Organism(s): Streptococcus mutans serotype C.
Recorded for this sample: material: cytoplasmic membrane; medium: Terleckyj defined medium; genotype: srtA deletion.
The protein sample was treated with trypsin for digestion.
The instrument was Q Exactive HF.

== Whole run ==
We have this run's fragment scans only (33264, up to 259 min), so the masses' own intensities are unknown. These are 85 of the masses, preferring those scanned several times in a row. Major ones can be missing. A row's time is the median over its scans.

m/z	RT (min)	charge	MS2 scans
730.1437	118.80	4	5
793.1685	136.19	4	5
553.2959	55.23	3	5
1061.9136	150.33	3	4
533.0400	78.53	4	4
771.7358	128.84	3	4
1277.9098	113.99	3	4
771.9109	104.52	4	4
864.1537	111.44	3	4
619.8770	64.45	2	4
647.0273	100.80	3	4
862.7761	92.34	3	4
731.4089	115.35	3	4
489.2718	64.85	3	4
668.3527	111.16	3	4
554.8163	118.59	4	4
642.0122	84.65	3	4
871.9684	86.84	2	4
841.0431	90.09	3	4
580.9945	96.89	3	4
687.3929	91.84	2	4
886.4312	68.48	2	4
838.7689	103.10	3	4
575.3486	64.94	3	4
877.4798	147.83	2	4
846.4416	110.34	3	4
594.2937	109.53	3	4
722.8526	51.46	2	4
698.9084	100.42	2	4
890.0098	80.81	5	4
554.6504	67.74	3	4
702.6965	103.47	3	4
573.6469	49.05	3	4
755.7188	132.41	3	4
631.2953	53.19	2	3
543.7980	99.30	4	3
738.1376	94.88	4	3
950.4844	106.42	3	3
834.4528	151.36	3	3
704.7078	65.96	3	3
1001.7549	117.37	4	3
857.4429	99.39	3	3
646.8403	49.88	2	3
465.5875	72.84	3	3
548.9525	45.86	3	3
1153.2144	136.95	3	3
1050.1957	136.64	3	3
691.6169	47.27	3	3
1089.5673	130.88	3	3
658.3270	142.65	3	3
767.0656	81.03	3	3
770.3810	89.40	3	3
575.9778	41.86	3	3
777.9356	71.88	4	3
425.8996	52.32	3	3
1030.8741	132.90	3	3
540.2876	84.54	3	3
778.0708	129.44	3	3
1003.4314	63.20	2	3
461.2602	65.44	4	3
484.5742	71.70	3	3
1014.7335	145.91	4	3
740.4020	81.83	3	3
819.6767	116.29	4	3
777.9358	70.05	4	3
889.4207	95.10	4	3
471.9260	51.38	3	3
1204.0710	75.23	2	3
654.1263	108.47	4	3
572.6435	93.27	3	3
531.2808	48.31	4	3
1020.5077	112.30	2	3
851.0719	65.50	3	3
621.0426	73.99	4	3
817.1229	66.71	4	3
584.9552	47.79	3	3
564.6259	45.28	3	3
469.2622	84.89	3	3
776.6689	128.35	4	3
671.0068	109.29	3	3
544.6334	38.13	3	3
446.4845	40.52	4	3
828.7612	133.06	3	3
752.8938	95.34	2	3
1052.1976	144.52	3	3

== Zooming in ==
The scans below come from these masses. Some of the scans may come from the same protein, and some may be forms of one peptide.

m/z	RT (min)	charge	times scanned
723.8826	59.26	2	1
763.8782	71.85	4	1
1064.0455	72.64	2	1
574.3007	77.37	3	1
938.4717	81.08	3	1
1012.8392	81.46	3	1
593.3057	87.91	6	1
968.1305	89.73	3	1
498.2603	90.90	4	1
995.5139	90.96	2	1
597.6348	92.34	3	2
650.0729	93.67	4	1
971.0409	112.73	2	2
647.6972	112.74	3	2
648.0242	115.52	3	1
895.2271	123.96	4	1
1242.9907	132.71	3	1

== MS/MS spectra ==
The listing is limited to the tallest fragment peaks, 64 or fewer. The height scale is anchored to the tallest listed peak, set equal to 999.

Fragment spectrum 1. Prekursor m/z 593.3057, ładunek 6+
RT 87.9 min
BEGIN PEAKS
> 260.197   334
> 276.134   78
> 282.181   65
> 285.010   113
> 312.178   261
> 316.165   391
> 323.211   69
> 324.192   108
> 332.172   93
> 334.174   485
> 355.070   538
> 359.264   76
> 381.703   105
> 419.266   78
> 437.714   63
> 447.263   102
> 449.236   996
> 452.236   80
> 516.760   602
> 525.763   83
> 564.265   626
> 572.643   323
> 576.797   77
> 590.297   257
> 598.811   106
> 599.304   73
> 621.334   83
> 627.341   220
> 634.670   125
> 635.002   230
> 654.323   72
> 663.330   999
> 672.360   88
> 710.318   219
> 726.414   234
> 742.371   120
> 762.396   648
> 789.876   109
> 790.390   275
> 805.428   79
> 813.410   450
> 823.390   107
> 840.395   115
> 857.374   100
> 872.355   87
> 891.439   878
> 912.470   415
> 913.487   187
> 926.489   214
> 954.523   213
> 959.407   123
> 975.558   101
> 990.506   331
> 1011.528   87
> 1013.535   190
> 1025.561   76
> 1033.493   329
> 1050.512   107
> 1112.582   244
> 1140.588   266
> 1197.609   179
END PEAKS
Ions assigned: 312.178 -> y(2) +HR | 449.236 -> y(3) +H | 564.265 -> y(4) +D | 663.330 -> y(5) +V | 332.172 -> y(5)++ | 762.396 -> y(6) +V | 381.703 -> y(6)++ | 891.439 -> y(7) +E | 990.506 -> y(8) +V | 572.643 -> y(14)+++ | 634.670 -> y(16)+++ +AD | 672.360 -> y(17)+++ +I | 1050.512 -> b(9) | 525.763 -> b(9)++ | 1197.609 -> b(10) +F | 599.304 -> b(10)++ | 437.714 -> y(7)-NH3++ | 323.211 -> b(3)-H2O | 324.192 -> b(3)-NH3 | 452.236 -> b(8)-H2O++ | 1033.493 -> b(9)-NH3 | 516.760 -> b(9)-H2O++ | 654.323 -> b(11)-H2O++ | 590.297 -> precursor-H2O^6 | 276.134 -> internal FQ | 635.002 -> y(16)+++ isotope
Top candidate: QVILTDHNEFQQSIADIREVEVVEVVDHHR
Certainty: fairly high, 90%
From: Probable manganese-dependent inorganic pyrophosphatase (ppaC, O68579)

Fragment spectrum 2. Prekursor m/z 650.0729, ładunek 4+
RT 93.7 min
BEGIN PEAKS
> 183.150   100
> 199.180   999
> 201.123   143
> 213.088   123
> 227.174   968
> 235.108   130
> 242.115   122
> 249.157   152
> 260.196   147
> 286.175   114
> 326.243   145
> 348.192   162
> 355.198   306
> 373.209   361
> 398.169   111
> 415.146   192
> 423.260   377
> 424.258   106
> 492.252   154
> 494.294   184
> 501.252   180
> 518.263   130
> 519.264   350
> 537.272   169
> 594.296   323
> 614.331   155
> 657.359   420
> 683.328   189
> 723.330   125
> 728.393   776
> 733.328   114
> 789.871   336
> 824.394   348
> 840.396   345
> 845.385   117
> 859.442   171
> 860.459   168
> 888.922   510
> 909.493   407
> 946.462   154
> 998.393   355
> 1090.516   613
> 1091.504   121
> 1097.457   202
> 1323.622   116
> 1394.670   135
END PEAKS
Ions assigned: 260.196 -> y(2) +LK | 423.260 -> y(3) +Y | 494.294 -> y(4) +A | 657.359 -> y(5) +Y | 728.393 -> y(6) +A | 859.442 -> y(7) +M | 946.462 -> y(8) +S | 1090.516 -> y(10) +GS | 227.174 -> b(2) +IL | 326.243 -> b(3) +V | 909.493 -> b(8) | 1323.622 -> b(12) | 1394.670 -> b(13) +A | 199.180 -> a(2) | 213.088 -> internal PD | 235.108 -> internal AY | 348.192 -> internal AYL | 398.169 -> internal YAY | 415.146 -> internal PDSD
Top candidate: ILVFGHQNPDSDAIGSSMAYAYLK
Certainty: high, 99%
From: Probable manganese-dependent inorganic pyrophosphatase (ppaC, O68579)

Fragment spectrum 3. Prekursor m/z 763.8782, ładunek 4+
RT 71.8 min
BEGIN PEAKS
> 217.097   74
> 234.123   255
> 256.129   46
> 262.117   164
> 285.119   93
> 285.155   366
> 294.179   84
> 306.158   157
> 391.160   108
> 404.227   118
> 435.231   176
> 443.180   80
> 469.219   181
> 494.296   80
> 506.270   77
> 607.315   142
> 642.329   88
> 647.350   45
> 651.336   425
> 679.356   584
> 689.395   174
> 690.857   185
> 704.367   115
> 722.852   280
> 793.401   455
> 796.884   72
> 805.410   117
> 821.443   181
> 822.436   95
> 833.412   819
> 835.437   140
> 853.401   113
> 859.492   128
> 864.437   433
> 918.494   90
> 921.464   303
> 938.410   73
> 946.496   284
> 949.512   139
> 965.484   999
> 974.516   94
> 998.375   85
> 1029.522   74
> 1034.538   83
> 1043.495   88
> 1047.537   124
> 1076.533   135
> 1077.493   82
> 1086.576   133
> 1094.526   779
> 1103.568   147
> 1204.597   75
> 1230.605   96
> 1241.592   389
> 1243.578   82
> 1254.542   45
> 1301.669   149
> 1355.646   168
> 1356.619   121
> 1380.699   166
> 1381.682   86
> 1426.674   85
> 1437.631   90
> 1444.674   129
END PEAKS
Ions assigned: 435.231 -> y(3) +PYR | 506.270 -> y(4) +A | 607.315 -> y(5) +T | 821.443 -> y(7) +TL | 949.512 -> y(8) +Q | 1086.576 -> y(9) +H | 1444.674 -> y(12) +PNM[Oxidation] | 722.852 -> y(12)++ | 853.401 -> y(14)++ +NF | 647.350 -> b(5) | 704.367 -> b(6) +G | 833.412 -> b(7) +E | 946.496 -> b(8) +I | 1047.537 -> b(9) +T | 1380.699 -> y(12)-CH4SO | 1426.674 -> y(12)-H2O | 1029.522 -> b(9)-H2O | 1230.605 -> b(11)-H2O | 1043.495 -> b(18)-H2O++ | 805.410 -> a(7) | 918.494 -> a(8)
Top candidate: RFIETGEITNSVNFPNM[Oxidation]HQTLTAPYR
Certainty: high, 99%
From: D-3-phosphoglycerate dehydrogenase (IGS65_000500, A0AAX1K2S6)
Further peaks fit a co-eluting peptide: VANFETANPLYMR [z=2] - 285.155 -> b(3) | 306.158 -> y(2) | 469.219 -> y(3) | 679.356 -> y(5) | 793.401 -> y(6) | 864.437 -> y(7) | 965.484 -> y(8) | 1094.526 -> y(9) | 1241.592 -> y(10)

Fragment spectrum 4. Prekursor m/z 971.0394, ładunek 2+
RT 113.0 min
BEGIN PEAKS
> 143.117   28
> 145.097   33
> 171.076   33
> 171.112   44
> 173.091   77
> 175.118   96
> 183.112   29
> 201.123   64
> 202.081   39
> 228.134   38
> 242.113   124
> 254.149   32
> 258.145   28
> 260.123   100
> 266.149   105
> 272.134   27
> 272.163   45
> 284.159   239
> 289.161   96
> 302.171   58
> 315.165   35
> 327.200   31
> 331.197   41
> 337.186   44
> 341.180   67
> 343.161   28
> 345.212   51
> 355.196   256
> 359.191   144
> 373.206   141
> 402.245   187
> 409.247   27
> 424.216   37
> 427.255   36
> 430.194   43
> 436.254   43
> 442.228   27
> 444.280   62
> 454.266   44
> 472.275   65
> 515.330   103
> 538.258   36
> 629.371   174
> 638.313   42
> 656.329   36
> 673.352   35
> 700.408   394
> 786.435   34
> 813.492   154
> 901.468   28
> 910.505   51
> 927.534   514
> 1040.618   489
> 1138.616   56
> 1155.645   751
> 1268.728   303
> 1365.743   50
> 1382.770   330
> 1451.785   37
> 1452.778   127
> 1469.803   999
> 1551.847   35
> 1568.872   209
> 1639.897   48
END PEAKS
Ions assigned: 175.118 -> y(1) +R | 289.161 -> y(2) +N | 402.245 -> y(3) +L | 515.330 -> y(4) +I | 629.371 -> y(5) +N | 700.408 -> y(6) +A | 813.492 -> y(7) +I | 927.534 -> y(8) +N | 1040.618 -> y(9) +I | 1155.645 -> y(10) +D | 1268.728 -> y(11) +L | 1382.770 -> y(12) +N | 1469.803 -> y(13) +S | 1568.872 -> y(14) +V | 1639.897 -> y(15) +A | 201.123 -> b(2) +LS | 302.171 -> b(3) +T | 373.206 -> b(4) +A | 472.275 -> b(5) +V | 673.352 -> b(7) +SN | 786.435 -> b(8) +L | 901.468 -> b(9) +D | 272.134 -> y(2)-NH3 | 910.505 -> y(8)-NH3 | 1138.616 -> y(10)-NH3 | 1365.743 -> y(12)-NH3 | 1451.785 -> y(13)-H2O | 1452.778 -> y(13)-NH3 | 1551.847 -> y(14)-NH3 | 183.112 -> b(2)-H2O | 284.159 -> b(3)-H2O | 355.196 -> b(4)-H2O | 454.266 -> b(5)-H2O | 656.329 -> b(7)-NH3 | 345.212 -> a(4) | 444.280 -> a(5) | 143.117 -> internal AV-CO | 145.097 -> internal TA-CO | 171.112 -> internal AV | 173.091 -> internal TA | 202.081 -> internal SN | 228.134 -> internal NL | 242.113 -> internal STA-H2O | 258.145 -> internal AVS | 260.123 -> internal STA | 315.165 -> internal SNL | 343.161 -> internal NLD | 359.191 -> internal STAV | 430.194 -> internal SNLD
Top candidate: LSTAVSNLDINIANILNR
Certainty: high, 99%
From: D-3-phosphoglycerate dehydrogenase (IGS65_000500, A0AAX1K2S6)

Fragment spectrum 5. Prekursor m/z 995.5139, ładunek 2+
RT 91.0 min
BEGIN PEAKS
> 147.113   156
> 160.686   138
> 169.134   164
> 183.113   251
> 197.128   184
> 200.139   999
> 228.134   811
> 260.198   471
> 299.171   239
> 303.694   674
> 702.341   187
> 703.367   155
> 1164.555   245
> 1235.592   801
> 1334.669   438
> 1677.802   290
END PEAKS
Ions assigned: 703.367 -> y(6) | 1164.555 -> y(10) | 1235.592 -> y(11) +A | 1334.669 -> y(12) +V | 1677.802 -> y(15) +DDL | 200.139 -> b(2) +AK | 183.113 -> b(2)-NH3 | 228.134 -> internal NI
Top candidate: AKIDDLVANFEASDNIVR
Certainty: fairly high, 90%
From: D-3-phosphoglycerate dehydrogenase (IGS65_000500, A0AAX1K2S6)

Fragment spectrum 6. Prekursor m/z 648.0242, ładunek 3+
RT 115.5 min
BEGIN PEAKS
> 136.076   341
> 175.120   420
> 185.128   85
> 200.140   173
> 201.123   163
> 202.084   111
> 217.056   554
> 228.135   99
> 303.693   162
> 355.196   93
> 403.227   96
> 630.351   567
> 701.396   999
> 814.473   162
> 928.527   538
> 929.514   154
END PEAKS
Against scan 4, this peptide measures about 0.99 Da heavier. The peaks in common include scan 4's b(2) and y(1). Moved by the same mass: scan 4's y(3) to 403.227, y(5) to 630.351, y(6) to 701.396, y(7) to 814.473, y(8) to 928.527.
Ions assigned: 175.120 -> y(1) +R | 403.227 -> y(3) +LN[Deamidated] | 630.351 -> y(5) +NI | 701.396 -> y(6) +A | 814.473 -> y(7) +I | 928.527 -> y(8) +N | 201.123 -> b(2) +LS | 355.196 -> b(4)-H2O | 185.128 -> internal IA | 200.140 -> internal NL-CO | 228.135 -> internal NL
Top candidate: LSTAVSNLDINIANILN[Deamidated]R
Certainty: fairly high, 85%
From: D-3-phosphoglycerate dehydrogenase (IGS65_000500, A0AAX1K2S6)

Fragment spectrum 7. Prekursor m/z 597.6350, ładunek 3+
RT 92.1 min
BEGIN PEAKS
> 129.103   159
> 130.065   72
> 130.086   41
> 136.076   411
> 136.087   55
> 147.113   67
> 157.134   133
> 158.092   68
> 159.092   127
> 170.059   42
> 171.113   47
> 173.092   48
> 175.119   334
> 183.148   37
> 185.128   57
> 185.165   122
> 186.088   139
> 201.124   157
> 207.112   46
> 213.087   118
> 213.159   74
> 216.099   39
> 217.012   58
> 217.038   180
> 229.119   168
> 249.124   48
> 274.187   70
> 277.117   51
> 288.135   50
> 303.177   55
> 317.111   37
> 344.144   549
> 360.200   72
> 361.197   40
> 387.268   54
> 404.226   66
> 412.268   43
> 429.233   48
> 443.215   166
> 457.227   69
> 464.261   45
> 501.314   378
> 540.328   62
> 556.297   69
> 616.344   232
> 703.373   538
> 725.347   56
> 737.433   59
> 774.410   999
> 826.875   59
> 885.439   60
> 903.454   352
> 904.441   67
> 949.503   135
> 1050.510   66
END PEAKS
Ions assigned: 175.119 -> y(1) +R | 274.187 -> y(2) +V | 387.268 -> y(3) +I | 501.314 -> y(4) +N | 616.344 -> y(5) +D | 703.373 -> y(6) +S | 774.410 -> y(7) +A | 903.454 -> y(8) +E | 1050.510 -> y(9) +F | 229.119 -> b(2) +ID | 344.144 -> b(3) +D | 457.227 -> b(4) +L | 556.297 -> b(5) +V | 158.092 -> y(1)-NH3 | 885.439 -> y(8)-H2O | 201.124 -> a(2) | 429.233 -> a(4) | 171.113 -> internal VA | 185.165 -> internal LV-CO | 186.088 -> internal AN | 213.159 -> internal LV | 249.124 -> internal FE-CO | 277.117 -> internal FE | 317.111 -> internal SDN | 443.215 -> internal DDLV
Top candidate: IDDLVANFEASDNIVR
Certainty: high, 99%
From: D-3-phosphoglycerate dehydrogenase (IGS65_000500, A0AAX1K2S6)

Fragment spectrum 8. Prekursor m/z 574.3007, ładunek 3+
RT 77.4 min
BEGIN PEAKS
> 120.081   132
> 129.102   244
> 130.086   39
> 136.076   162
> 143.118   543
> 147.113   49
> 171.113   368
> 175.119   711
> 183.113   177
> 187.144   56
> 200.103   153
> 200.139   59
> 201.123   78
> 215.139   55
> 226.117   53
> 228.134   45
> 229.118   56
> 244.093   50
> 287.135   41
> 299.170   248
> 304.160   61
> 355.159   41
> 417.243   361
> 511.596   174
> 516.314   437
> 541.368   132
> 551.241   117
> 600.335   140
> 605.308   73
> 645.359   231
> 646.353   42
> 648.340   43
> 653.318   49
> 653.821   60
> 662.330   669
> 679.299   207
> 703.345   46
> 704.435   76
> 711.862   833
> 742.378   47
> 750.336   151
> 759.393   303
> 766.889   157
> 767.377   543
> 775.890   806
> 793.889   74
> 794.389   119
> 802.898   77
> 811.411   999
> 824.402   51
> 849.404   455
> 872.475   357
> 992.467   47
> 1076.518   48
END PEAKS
Ions assigned: 175.119 -> y(1) +R | 304.160 -> y(2) +E | 417.243 -> y(3) +L | 516.314 -> y(4) +V | 645.359 -> y(5) +E | 759.393 -> y(6) +N | 872.475 -> y(7) +I | 605.308 -> y(10)++ +TVD[Cation:Na] | 662.330 -> y(11)++ +N | 711.862 -> y(12)++ +V | 775.890 -> y(13)++ +Q | 811.411 -> y(14)++ +A | 171.113 -> b(2) +VA | 299.170 -> b(3) +Q | 849.404 -> b(8) | 1076.518 -> b(10) +IN | 287.135 -> y(2)-NH3 | 742.378 -> y(6)-NH3 | 992.467 -> y(8)-NH3 | 653.318 -> y(11)-H2O++ | 653.821 -> y(11)-NH3++ | 703.345 -> y(12)-NH3++ | 766.889 -> y(13)-H2O++ | 767.377 -> y(13)-NH3++ | 802.898 -> y(14)-NH3++ | 143.118 -> a(2) | 183.113 -> internal TV-H2O | 200.103 -> internal AQ | 200.139 -> internal QV-CO | 201.123 -> internal TV | 228.134 -> internal QV | 229.118 -> internal EV | 244.093 -> internal NE
Top candidate: VAQVNTVDINEVLER with a sodium ion in place of a proton (+21.982 Da); the site is not settled
Certainty: fairly high, 90%
From: Probable manganese-dependent inorganic pyrophosphatase (ppaC, O68579)

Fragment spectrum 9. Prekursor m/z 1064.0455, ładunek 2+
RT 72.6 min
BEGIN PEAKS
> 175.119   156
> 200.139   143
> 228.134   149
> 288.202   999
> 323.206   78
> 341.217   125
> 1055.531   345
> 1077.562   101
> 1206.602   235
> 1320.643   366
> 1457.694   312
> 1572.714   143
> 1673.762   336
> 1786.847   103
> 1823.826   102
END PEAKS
Ions assigned: 175.119 -> y(1) +R | 288.202 -> y(2) +I | 1077.562 -> y(9) | 1206.602 -> y(10) +E | 1320.643 -> y(11) +N | 1457.694 -> y(12) +H | 1572.714 -> y(13) +D | 1673.762 -> y(14) +T | 1786.847 -> y(15) +L | 228.134 -> b(2) +QV | 341.217 -> b(3) +I | 323.206 -> b(3)-H2O | 200.139 -> a(2) | 1055.531 -> precursor-NH3++
Top candidate: QVILTDHNEFQQSIADIR
Certainty: high, 99%
From: Probable manganese-dependent inorganic pyrophosphatase (ppaC, O68579)

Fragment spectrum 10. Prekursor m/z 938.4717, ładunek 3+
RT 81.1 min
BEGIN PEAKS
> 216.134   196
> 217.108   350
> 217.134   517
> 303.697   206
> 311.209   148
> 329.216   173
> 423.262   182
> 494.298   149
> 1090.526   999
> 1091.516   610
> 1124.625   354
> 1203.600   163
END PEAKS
Ions assigned: 423.262 -> y(3) +YLK | 494.298 -> y(4) +A | 1090.526 -> y(10) | 1203.600 -> y(11) +I | 216.134 -> b(2) +SK | 329.216 -> b(3) +I | 1124.625 -> b(10) | 311.209 -> b(3)-H2O
Top candidate: SKILVFGHQNPDSDAIGSSMAYAYLK at M+1
Certainty: fairly high, 90%
From: Probable manganese-dependent inorganic pyrophosphatase (ppaC, O68579)

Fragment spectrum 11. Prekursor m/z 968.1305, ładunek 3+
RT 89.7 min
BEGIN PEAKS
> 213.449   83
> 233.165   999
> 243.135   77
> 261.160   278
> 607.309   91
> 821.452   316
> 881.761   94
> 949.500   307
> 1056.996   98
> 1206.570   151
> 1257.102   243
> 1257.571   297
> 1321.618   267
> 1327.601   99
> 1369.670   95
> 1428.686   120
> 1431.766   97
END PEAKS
Ions assigned: 607.309 -> y(5) | 821.452 -> y(7) +TL | 949.500 -> y(8) +Q | 1428.686 -> y(12) | 1206.570 -> y(21)++ | 1257.102 -> y(22)++ +T | 1321.618 -> y(23)++ +E | 261.160 -> b(2) +FI | 1327.601 -> b(12) | 1369.670 -> y(24)-NH3++ | 233.165 -> a(2) | 243.135 -> internal IE
Top candidate: FIETGEITNSVNFPNMHQTLTAPYR and a sodium ion in place of a proton (+21.982 Da), position not fixed by the fragments
Certainty: low, 40%
From: D-3-phosphoglycerate dehydrogenase (IGS65_000500, A0AAX1K2S6), if the peptide is right

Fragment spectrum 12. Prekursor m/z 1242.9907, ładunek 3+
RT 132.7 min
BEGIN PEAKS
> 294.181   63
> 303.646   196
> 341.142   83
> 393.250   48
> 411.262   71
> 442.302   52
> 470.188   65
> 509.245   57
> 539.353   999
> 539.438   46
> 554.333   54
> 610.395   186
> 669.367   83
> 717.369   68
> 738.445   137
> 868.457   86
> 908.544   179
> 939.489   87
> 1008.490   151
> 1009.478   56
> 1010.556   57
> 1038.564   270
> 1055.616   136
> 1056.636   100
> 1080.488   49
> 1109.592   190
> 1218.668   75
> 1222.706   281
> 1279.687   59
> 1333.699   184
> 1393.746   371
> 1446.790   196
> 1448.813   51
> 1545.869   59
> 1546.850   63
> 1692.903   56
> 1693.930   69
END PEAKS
Ions assigned: 442.302 -> y(4) | 539.353 -> y(5) +P | 610.395 -> y(6) +A | 738.445 -> y(7) +Q | 908.544 -> y(9) +GI | 1055.616 -> y(10) +F | 1218.668 -> y(11) +Y | 1333.699 -> y(12) +D | 1446.790 -> y(13) +L | 1545.869 -> y(14) +V | 1692.903 -> y(15) +F | 554.333 -> b(5) | 669.367 -> b(6) +D | 868.457 -> b(8) +AQ | 939.489 -> b(9) +A | 1038.564 -> b(10) +V | 1109.592 -> b(11) +A | 1222.706 -> b(12) +L | 1279.687 -> b(13) +G | 1393.746 -> b(14) +N | 1009.478 -> b(20)-NH3++ | 294.181 -> internal PPV | 341.142 -> internal PNE | 470.188 -> internal PNEE
Top candidate: RQLGVDAQAVALGNPNEETAFVLDYFGIQAPPVVK
Certainty: high, 99%
From: Probable manganese-dependent inorganic pyrophosphatase (ppaC, O68579)

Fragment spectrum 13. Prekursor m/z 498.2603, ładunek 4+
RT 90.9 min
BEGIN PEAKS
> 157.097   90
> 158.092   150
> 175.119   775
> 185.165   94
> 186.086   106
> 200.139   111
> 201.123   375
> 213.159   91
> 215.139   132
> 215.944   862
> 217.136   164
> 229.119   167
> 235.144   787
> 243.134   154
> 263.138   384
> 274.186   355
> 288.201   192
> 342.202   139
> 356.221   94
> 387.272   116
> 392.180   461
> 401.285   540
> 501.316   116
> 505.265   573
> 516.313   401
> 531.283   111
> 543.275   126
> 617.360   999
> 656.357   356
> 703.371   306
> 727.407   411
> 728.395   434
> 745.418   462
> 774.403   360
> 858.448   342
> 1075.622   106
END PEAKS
Compared with scan 7, this peptide measures about 199.13 Da heavier. The peaks in common include that scan's y(1), y(2), y(3), y(4), y(6) and y(7). Moved by the same mass: scan 7's b(3) to 543.275 (b(5) here), b(4) to 656.357 (b(6) here).
Ions assigned: 175.119 -> y(1) +R | 274.186 -> y(2) +V | 387.272 -> y(3) +I | 501.316 -> y(4) +N | 703.371 -> y(6) +SD | 774.403 -> y(7) +A | 200.139 -> b(2) +AK | 543.275 -> b(5) +IDD | 656.357 -> b(6) +L | 158.092 -> y(1)-NH3 | 263.138 -> b(5)-H2O++
Top candidate: AKIDDLVANFEASDNIVR
Certainty: high, 99%
From: D-3-phosphoglycerate dehydrogenase (IGS65_000500, A0AAX1K2S6)
Further peaks fit a co-eluting peptide: YVELIMQTDIIR [z=3] - 288.201 -> y(2) | 392.180 -> b(3) | 401.285 -> y(3) | 505.265 -> b(4) | 516.313 -> y(4) | 617.360 -> y(5) | 745.418 -> y(6)

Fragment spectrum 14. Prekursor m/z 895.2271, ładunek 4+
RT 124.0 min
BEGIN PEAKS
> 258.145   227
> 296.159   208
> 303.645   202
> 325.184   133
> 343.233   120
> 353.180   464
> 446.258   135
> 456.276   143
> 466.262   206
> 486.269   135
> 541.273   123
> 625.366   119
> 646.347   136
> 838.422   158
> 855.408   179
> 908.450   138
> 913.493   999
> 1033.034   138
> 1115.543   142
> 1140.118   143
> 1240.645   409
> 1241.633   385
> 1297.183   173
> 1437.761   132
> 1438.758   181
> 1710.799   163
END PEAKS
Ions assigned: 446.258 -> y(4) | 646.347 -> y(6) +AE | 913.493 -> y(9) +PAV | 1115.543 -> y(11) +SD | 855.408 -> y(17)++ | 1240.645 -> y(24)++ | 1297.183 -> y(25)++ +I | 296.159 -> b(3)-H2O | 353.180 -> b(4)-H2O | 466.262 -> b(5)-H2O | 258.145 -> internal LSG
Top candidate: EIAGLMLSGLISDTLLLKSPTTHASDPAVAEDLAK
Certainty: low, 60%
From: a variant or close relative of Probable manganese-dependent inorganic pyrophosphatase (ppaC, O68579), if the peptide is right

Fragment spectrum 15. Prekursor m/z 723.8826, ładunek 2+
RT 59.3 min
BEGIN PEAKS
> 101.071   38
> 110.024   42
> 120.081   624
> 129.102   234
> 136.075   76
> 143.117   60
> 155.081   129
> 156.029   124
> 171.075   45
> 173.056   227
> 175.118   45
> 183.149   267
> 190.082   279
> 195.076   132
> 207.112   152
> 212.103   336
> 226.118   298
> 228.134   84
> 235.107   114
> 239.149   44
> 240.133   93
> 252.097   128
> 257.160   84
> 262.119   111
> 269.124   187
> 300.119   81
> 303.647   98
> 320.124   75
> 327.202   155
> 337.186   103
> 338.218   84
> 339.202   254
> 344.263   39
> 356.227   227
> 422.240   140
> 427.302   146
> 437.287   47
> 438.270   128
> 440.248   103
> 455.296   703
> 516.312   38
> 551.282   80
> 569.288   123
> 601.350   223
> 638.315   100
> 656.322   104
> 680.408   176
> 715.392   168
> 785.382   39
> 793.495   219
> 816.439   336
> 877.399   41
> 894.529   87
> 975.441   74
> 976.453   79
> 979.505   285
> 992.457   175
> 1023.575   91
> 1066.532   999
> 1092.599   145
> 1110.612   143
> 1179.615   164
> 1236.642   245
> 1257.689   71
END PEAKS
Ions assigned: 190.082 -> y(2) +NG | 992.457 -> y(9) | 257.160 -> b(2) +KQ | 356.227 -> b(3) +V | 455.296 -> b(4) +V | 680.408 -> b(6) +PQ | 793.495 -> b(7) +L | 894.529 -> b(8) +T | 1023.575 -> b(9) +E | 1110.612 -> b(10) +S | 1257.689 -> b(11) +F | 173.056 -> y(2)-NH3 | 320.124 -> y(3)-NH3 | 877.399 -> y(8)-H2O | 975.441 -> y(9)-NH3 | 239.149 -> b(2)-H2O | 240.133 -> b(2)-NH3 | 338.218 -> b(3)-H2O | 339.202 -> b(3)-NH3 | 437.287 -> b(4)-H2O | 438.270 -> b(4)-NH3 | 1092.599 -> b(10)-H2O | 427.302 -> a(4) | 327.202 -> internal QVV | 440.248 -> internal PQLT | 569.288 -> internal PQLTE | 656.322 -> internal PQLTES | 101.071 -> immonium Q | 120.081 -> immonium F
Top candidate: KQVVPQLTESFNG
Certainty: high, 99%
From: Probable manganese-dependent inorganic pyrophosphatase (ppaC, O68579)

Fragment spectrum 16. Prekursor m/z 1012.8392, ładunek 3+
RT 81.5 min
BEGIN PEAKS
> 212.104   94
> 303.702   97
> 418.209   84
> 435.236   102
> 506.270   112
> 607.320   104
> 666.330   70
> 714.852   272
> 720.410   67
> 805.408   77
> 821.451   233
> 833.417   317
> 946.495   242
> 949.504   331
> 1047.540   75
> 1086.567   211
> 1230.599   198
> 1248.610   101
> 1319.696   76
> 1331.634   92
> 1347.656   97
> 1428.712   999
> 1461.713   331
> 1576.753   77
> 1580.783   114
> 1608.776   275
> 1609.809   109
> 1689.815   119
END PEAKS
Relative to scan 3, this peptide measures about 15.99 Da lighter. Recurring here: scan 3's b(8), b(9), y(3), y(4), y(5), y(7), y(8) and y(9). Moved by the same mass, divided by the ion's charge: scan 3's y(12) to 1428.712, y(12)++ to 714.852.
Ions assigned: 435.236 -> y(3) +PYR | 506.270 -> y(4) +A | 607.320 -> y(5) +T | 720.410 -> y(6) +L | 821.451 -> y(7) +T | 949.504 -> y(8) +Q | 1086.567 -> y(9) +H | 1331.634 -> y(11) +NM | 666.330 -> y(11)++ | 1428.712 -> y(12) +P | 714.852 -> y(12)++ | 1689.815 -> y(14) +NF | 833.417 -> b(7) | 946.495 -> b(8) +I | 1047.540 -> b(9) +T | 1248.610 -> b(11) +NS | 1461.713 -> b(13) +VN | 1608.776 -> b(14) +F | 418.209 -> y(3)-NH3 | 1230.599 -> b(11)-H2O | 212.104 -> internal PN
Top candidate: RFIETGEITNSVNFPNMHQTLTAPYR
Certainty: high, 99%
From: D-3-phosphoglycerate dehydrogenase (IGS65_000500, A0AAX1K2S6)

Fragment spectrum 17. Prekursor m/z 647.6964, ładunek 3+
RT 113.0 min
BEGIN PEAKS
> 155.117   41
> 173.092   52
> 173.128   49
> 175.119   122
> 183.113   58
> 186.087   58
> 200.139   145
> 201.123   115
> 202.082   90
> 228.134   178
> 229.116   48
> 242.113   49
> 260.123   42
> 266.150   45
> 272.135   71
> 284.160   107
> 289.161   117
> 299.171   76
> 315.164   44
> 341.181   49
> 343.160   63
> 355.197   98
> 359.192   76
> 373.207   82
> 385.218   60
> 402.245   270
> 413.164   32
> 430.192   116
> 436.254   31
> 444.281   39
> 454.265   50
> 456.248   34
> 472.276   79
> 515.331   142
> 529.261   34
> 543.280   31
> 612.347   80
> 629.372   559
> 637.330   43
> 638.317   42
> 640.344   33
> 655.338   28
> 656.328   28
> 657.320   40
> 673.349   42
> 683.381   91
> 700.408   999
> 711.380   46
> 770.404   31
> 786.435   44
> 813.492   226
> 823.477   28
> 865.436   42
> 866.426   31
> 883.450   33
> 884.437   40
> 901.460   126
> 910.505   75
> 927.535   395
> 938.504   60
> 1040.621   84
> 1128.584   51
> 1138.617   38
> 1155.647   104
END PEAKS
The same neutral mass as scan 4, at another charge and at about the same time. The peaks in common include that scan's y(3), y(4), y(5), y(6), y(7), y(8), y(9) and y(10).
Ions assigned: 175.119 -> y(1) +R | 289.161 -> y(2) +N | 402.245 -> y(3) +L | 515.331 -> y(4) +I | 629.372 -> y(5) +N | 700.408 -> y(6) +A | 813.492 -> y(7) +I | 927.535 -> y(8) +N | 1040.621 -> y(9) +I | 1155.647 -> y(10) +D | 201.123 -> b(2) +LS | 373.207 -> b(4) +TA | 472.276 -> b(5) +V | 673.349 -> b(7) +SN | 786.435 -> b(8) +L | 901.460 -> b(9) +D | 1128.584 -> b(11) +IN | 272.135 -> y(2)-NH3 | 385.218 -> y(3)-NH3 | 612.347 -> y(5)-NH3 | 683.381 -> y(6)-NH3 | 910.505 -> y(8)-NH3 | 1138.617 -> y(10)-NH3 | 183.113 -> b(2)-H2O | 284.160 -> b(3)-H2O | 355.197 -> b(4)-H2O | 454.265 -> b(5)-H2O | 655.338 -> b(7)-H2O | 656.328 -> b(7)-NH3 | 883.450 -> b(9)-H2O | 884.437 -> b(9)-NH3 | 173.128 -> a(2) | 444.281 -> a(5) | 173.092 -> internal TA | 186.087 -> internal AN | 200.139 -> internal NL-CO | 202.082 -> internal SN | 228.134 -> internal NL | 229.116 -> internal LD | 242.113 -> internal STA-H2O | 260.123 -> internal STA | 299.171 -> internal NIA | 315.164 -> internal SNL | 343.160 -> internal NLD | 359.192 -> internal STAV | 430.192 -> internal SNLD | 456.248 -> internal NLDI
Top candidate: LSTAVSNLDINIANILNR
Certainty: high, 99%
From: D-3-phosphoglycerate dehydrogenase (IGS65_000500, A0AAX1K2S6)

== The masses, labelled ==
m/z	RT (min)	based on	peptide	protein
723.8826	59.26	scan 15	KQVVPQLTESFNG	ppaC
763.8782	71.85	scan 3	RFIETGEITNSVNFPNM[Oxidation]HQTLTAPYR	D-3-phosphoglycerate dehydrogenase (A0AAX1K2S6)
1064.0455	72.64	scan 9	QVILTDHNEFQQSIADIR	ppaC
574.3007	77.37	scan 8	VAQVNTVDINEVLER with a sodium ion in place of a proton (+21.982 Da) (unlocalised)	ppaC
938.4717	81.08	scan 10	SKILVFGHQNPDSDAIGSSMAYAYLK at M+1	ppaC
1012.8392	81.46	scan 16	RFIETGEITNSVNFPNMHQTLTAPYR	D-3-phosphoglycerate dehydrogenase (A0AAX1K2S6)
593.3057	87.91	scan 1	QVILTDHNEFQQSIADIREVEVVEVVDHHR	ppaC
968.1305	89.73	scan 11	FIETGEITNSVNFPNMHQTLTAPYR and a sodium ion in place of a proton (+21.982 Da), position not fixed by the fragments (only a guess)	D-3-phosphoglycerate dehydrogenase (A0AAX1K2S6), if the peptide is right
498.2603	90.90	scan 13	AKIDDLVANFEASDNIVR	D-3-phosphoglycerate dehydrogenase (A0AAX1K2S6)
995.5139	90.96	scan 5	AKIDDLVANFEASDNIVR	D-3-phosphoglycerate dehydrogenase (A0AAX1K2S6)
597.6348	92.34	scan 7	IDDLVANFEASDNIVR	D-3-phosphoglycerate dehydrogenase (A0AAX1K2S6)
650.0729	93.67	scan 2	ILVFGHQNPDSDAIGSSMAYAYLK	ppaC
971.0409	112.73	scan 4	LSTAVSNLDINIANILNR	D-3-phosphoglycerate dehydrogenase (A0AAX1K2S6)
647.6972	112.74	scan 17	LSTAVSNLDINIANILNR	D-3-phosphoglycerate dehydrogenase (A0AAX1K2S6)
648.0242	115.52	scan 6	LSTAVSNLDINIANILN[Deamidated]R	D-3-phosphoglycerate dehydrogenase (A0AAX1K2S6)
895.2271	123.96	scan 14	EIAGLMLSGLISDTLLLKSPTTHASDPAVAEDLAK (uncertain)	a variant or close relative of ppaC, if the peptide is right
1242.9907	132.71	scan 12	RQLGVDAQAVALGNPNEETAFVLDYFGIQAPPVVK	ppaC

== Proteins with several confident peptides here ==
- Scans 1, 2, 8, 9, 10, 12 and 15: 7 peptides of Probable manganese-dependent inorganic pyrophosphatase (ppaC, O68579). These scans cover residues 2-62, 71-100, 217-231 and 298-310 of its 310 residues. Scan 14 may belong here too.
- Scans 3, 4, 5, 6, 7, 13, 16 and 17: 4 peptides of D-3-phosphoglycerate dehydrogenase (IGS65_000500, A0AAX1K2S6). These scans cover residues 293-318, 333-350 and 368-385 of its 393 residues. Scan 11 may belong here too.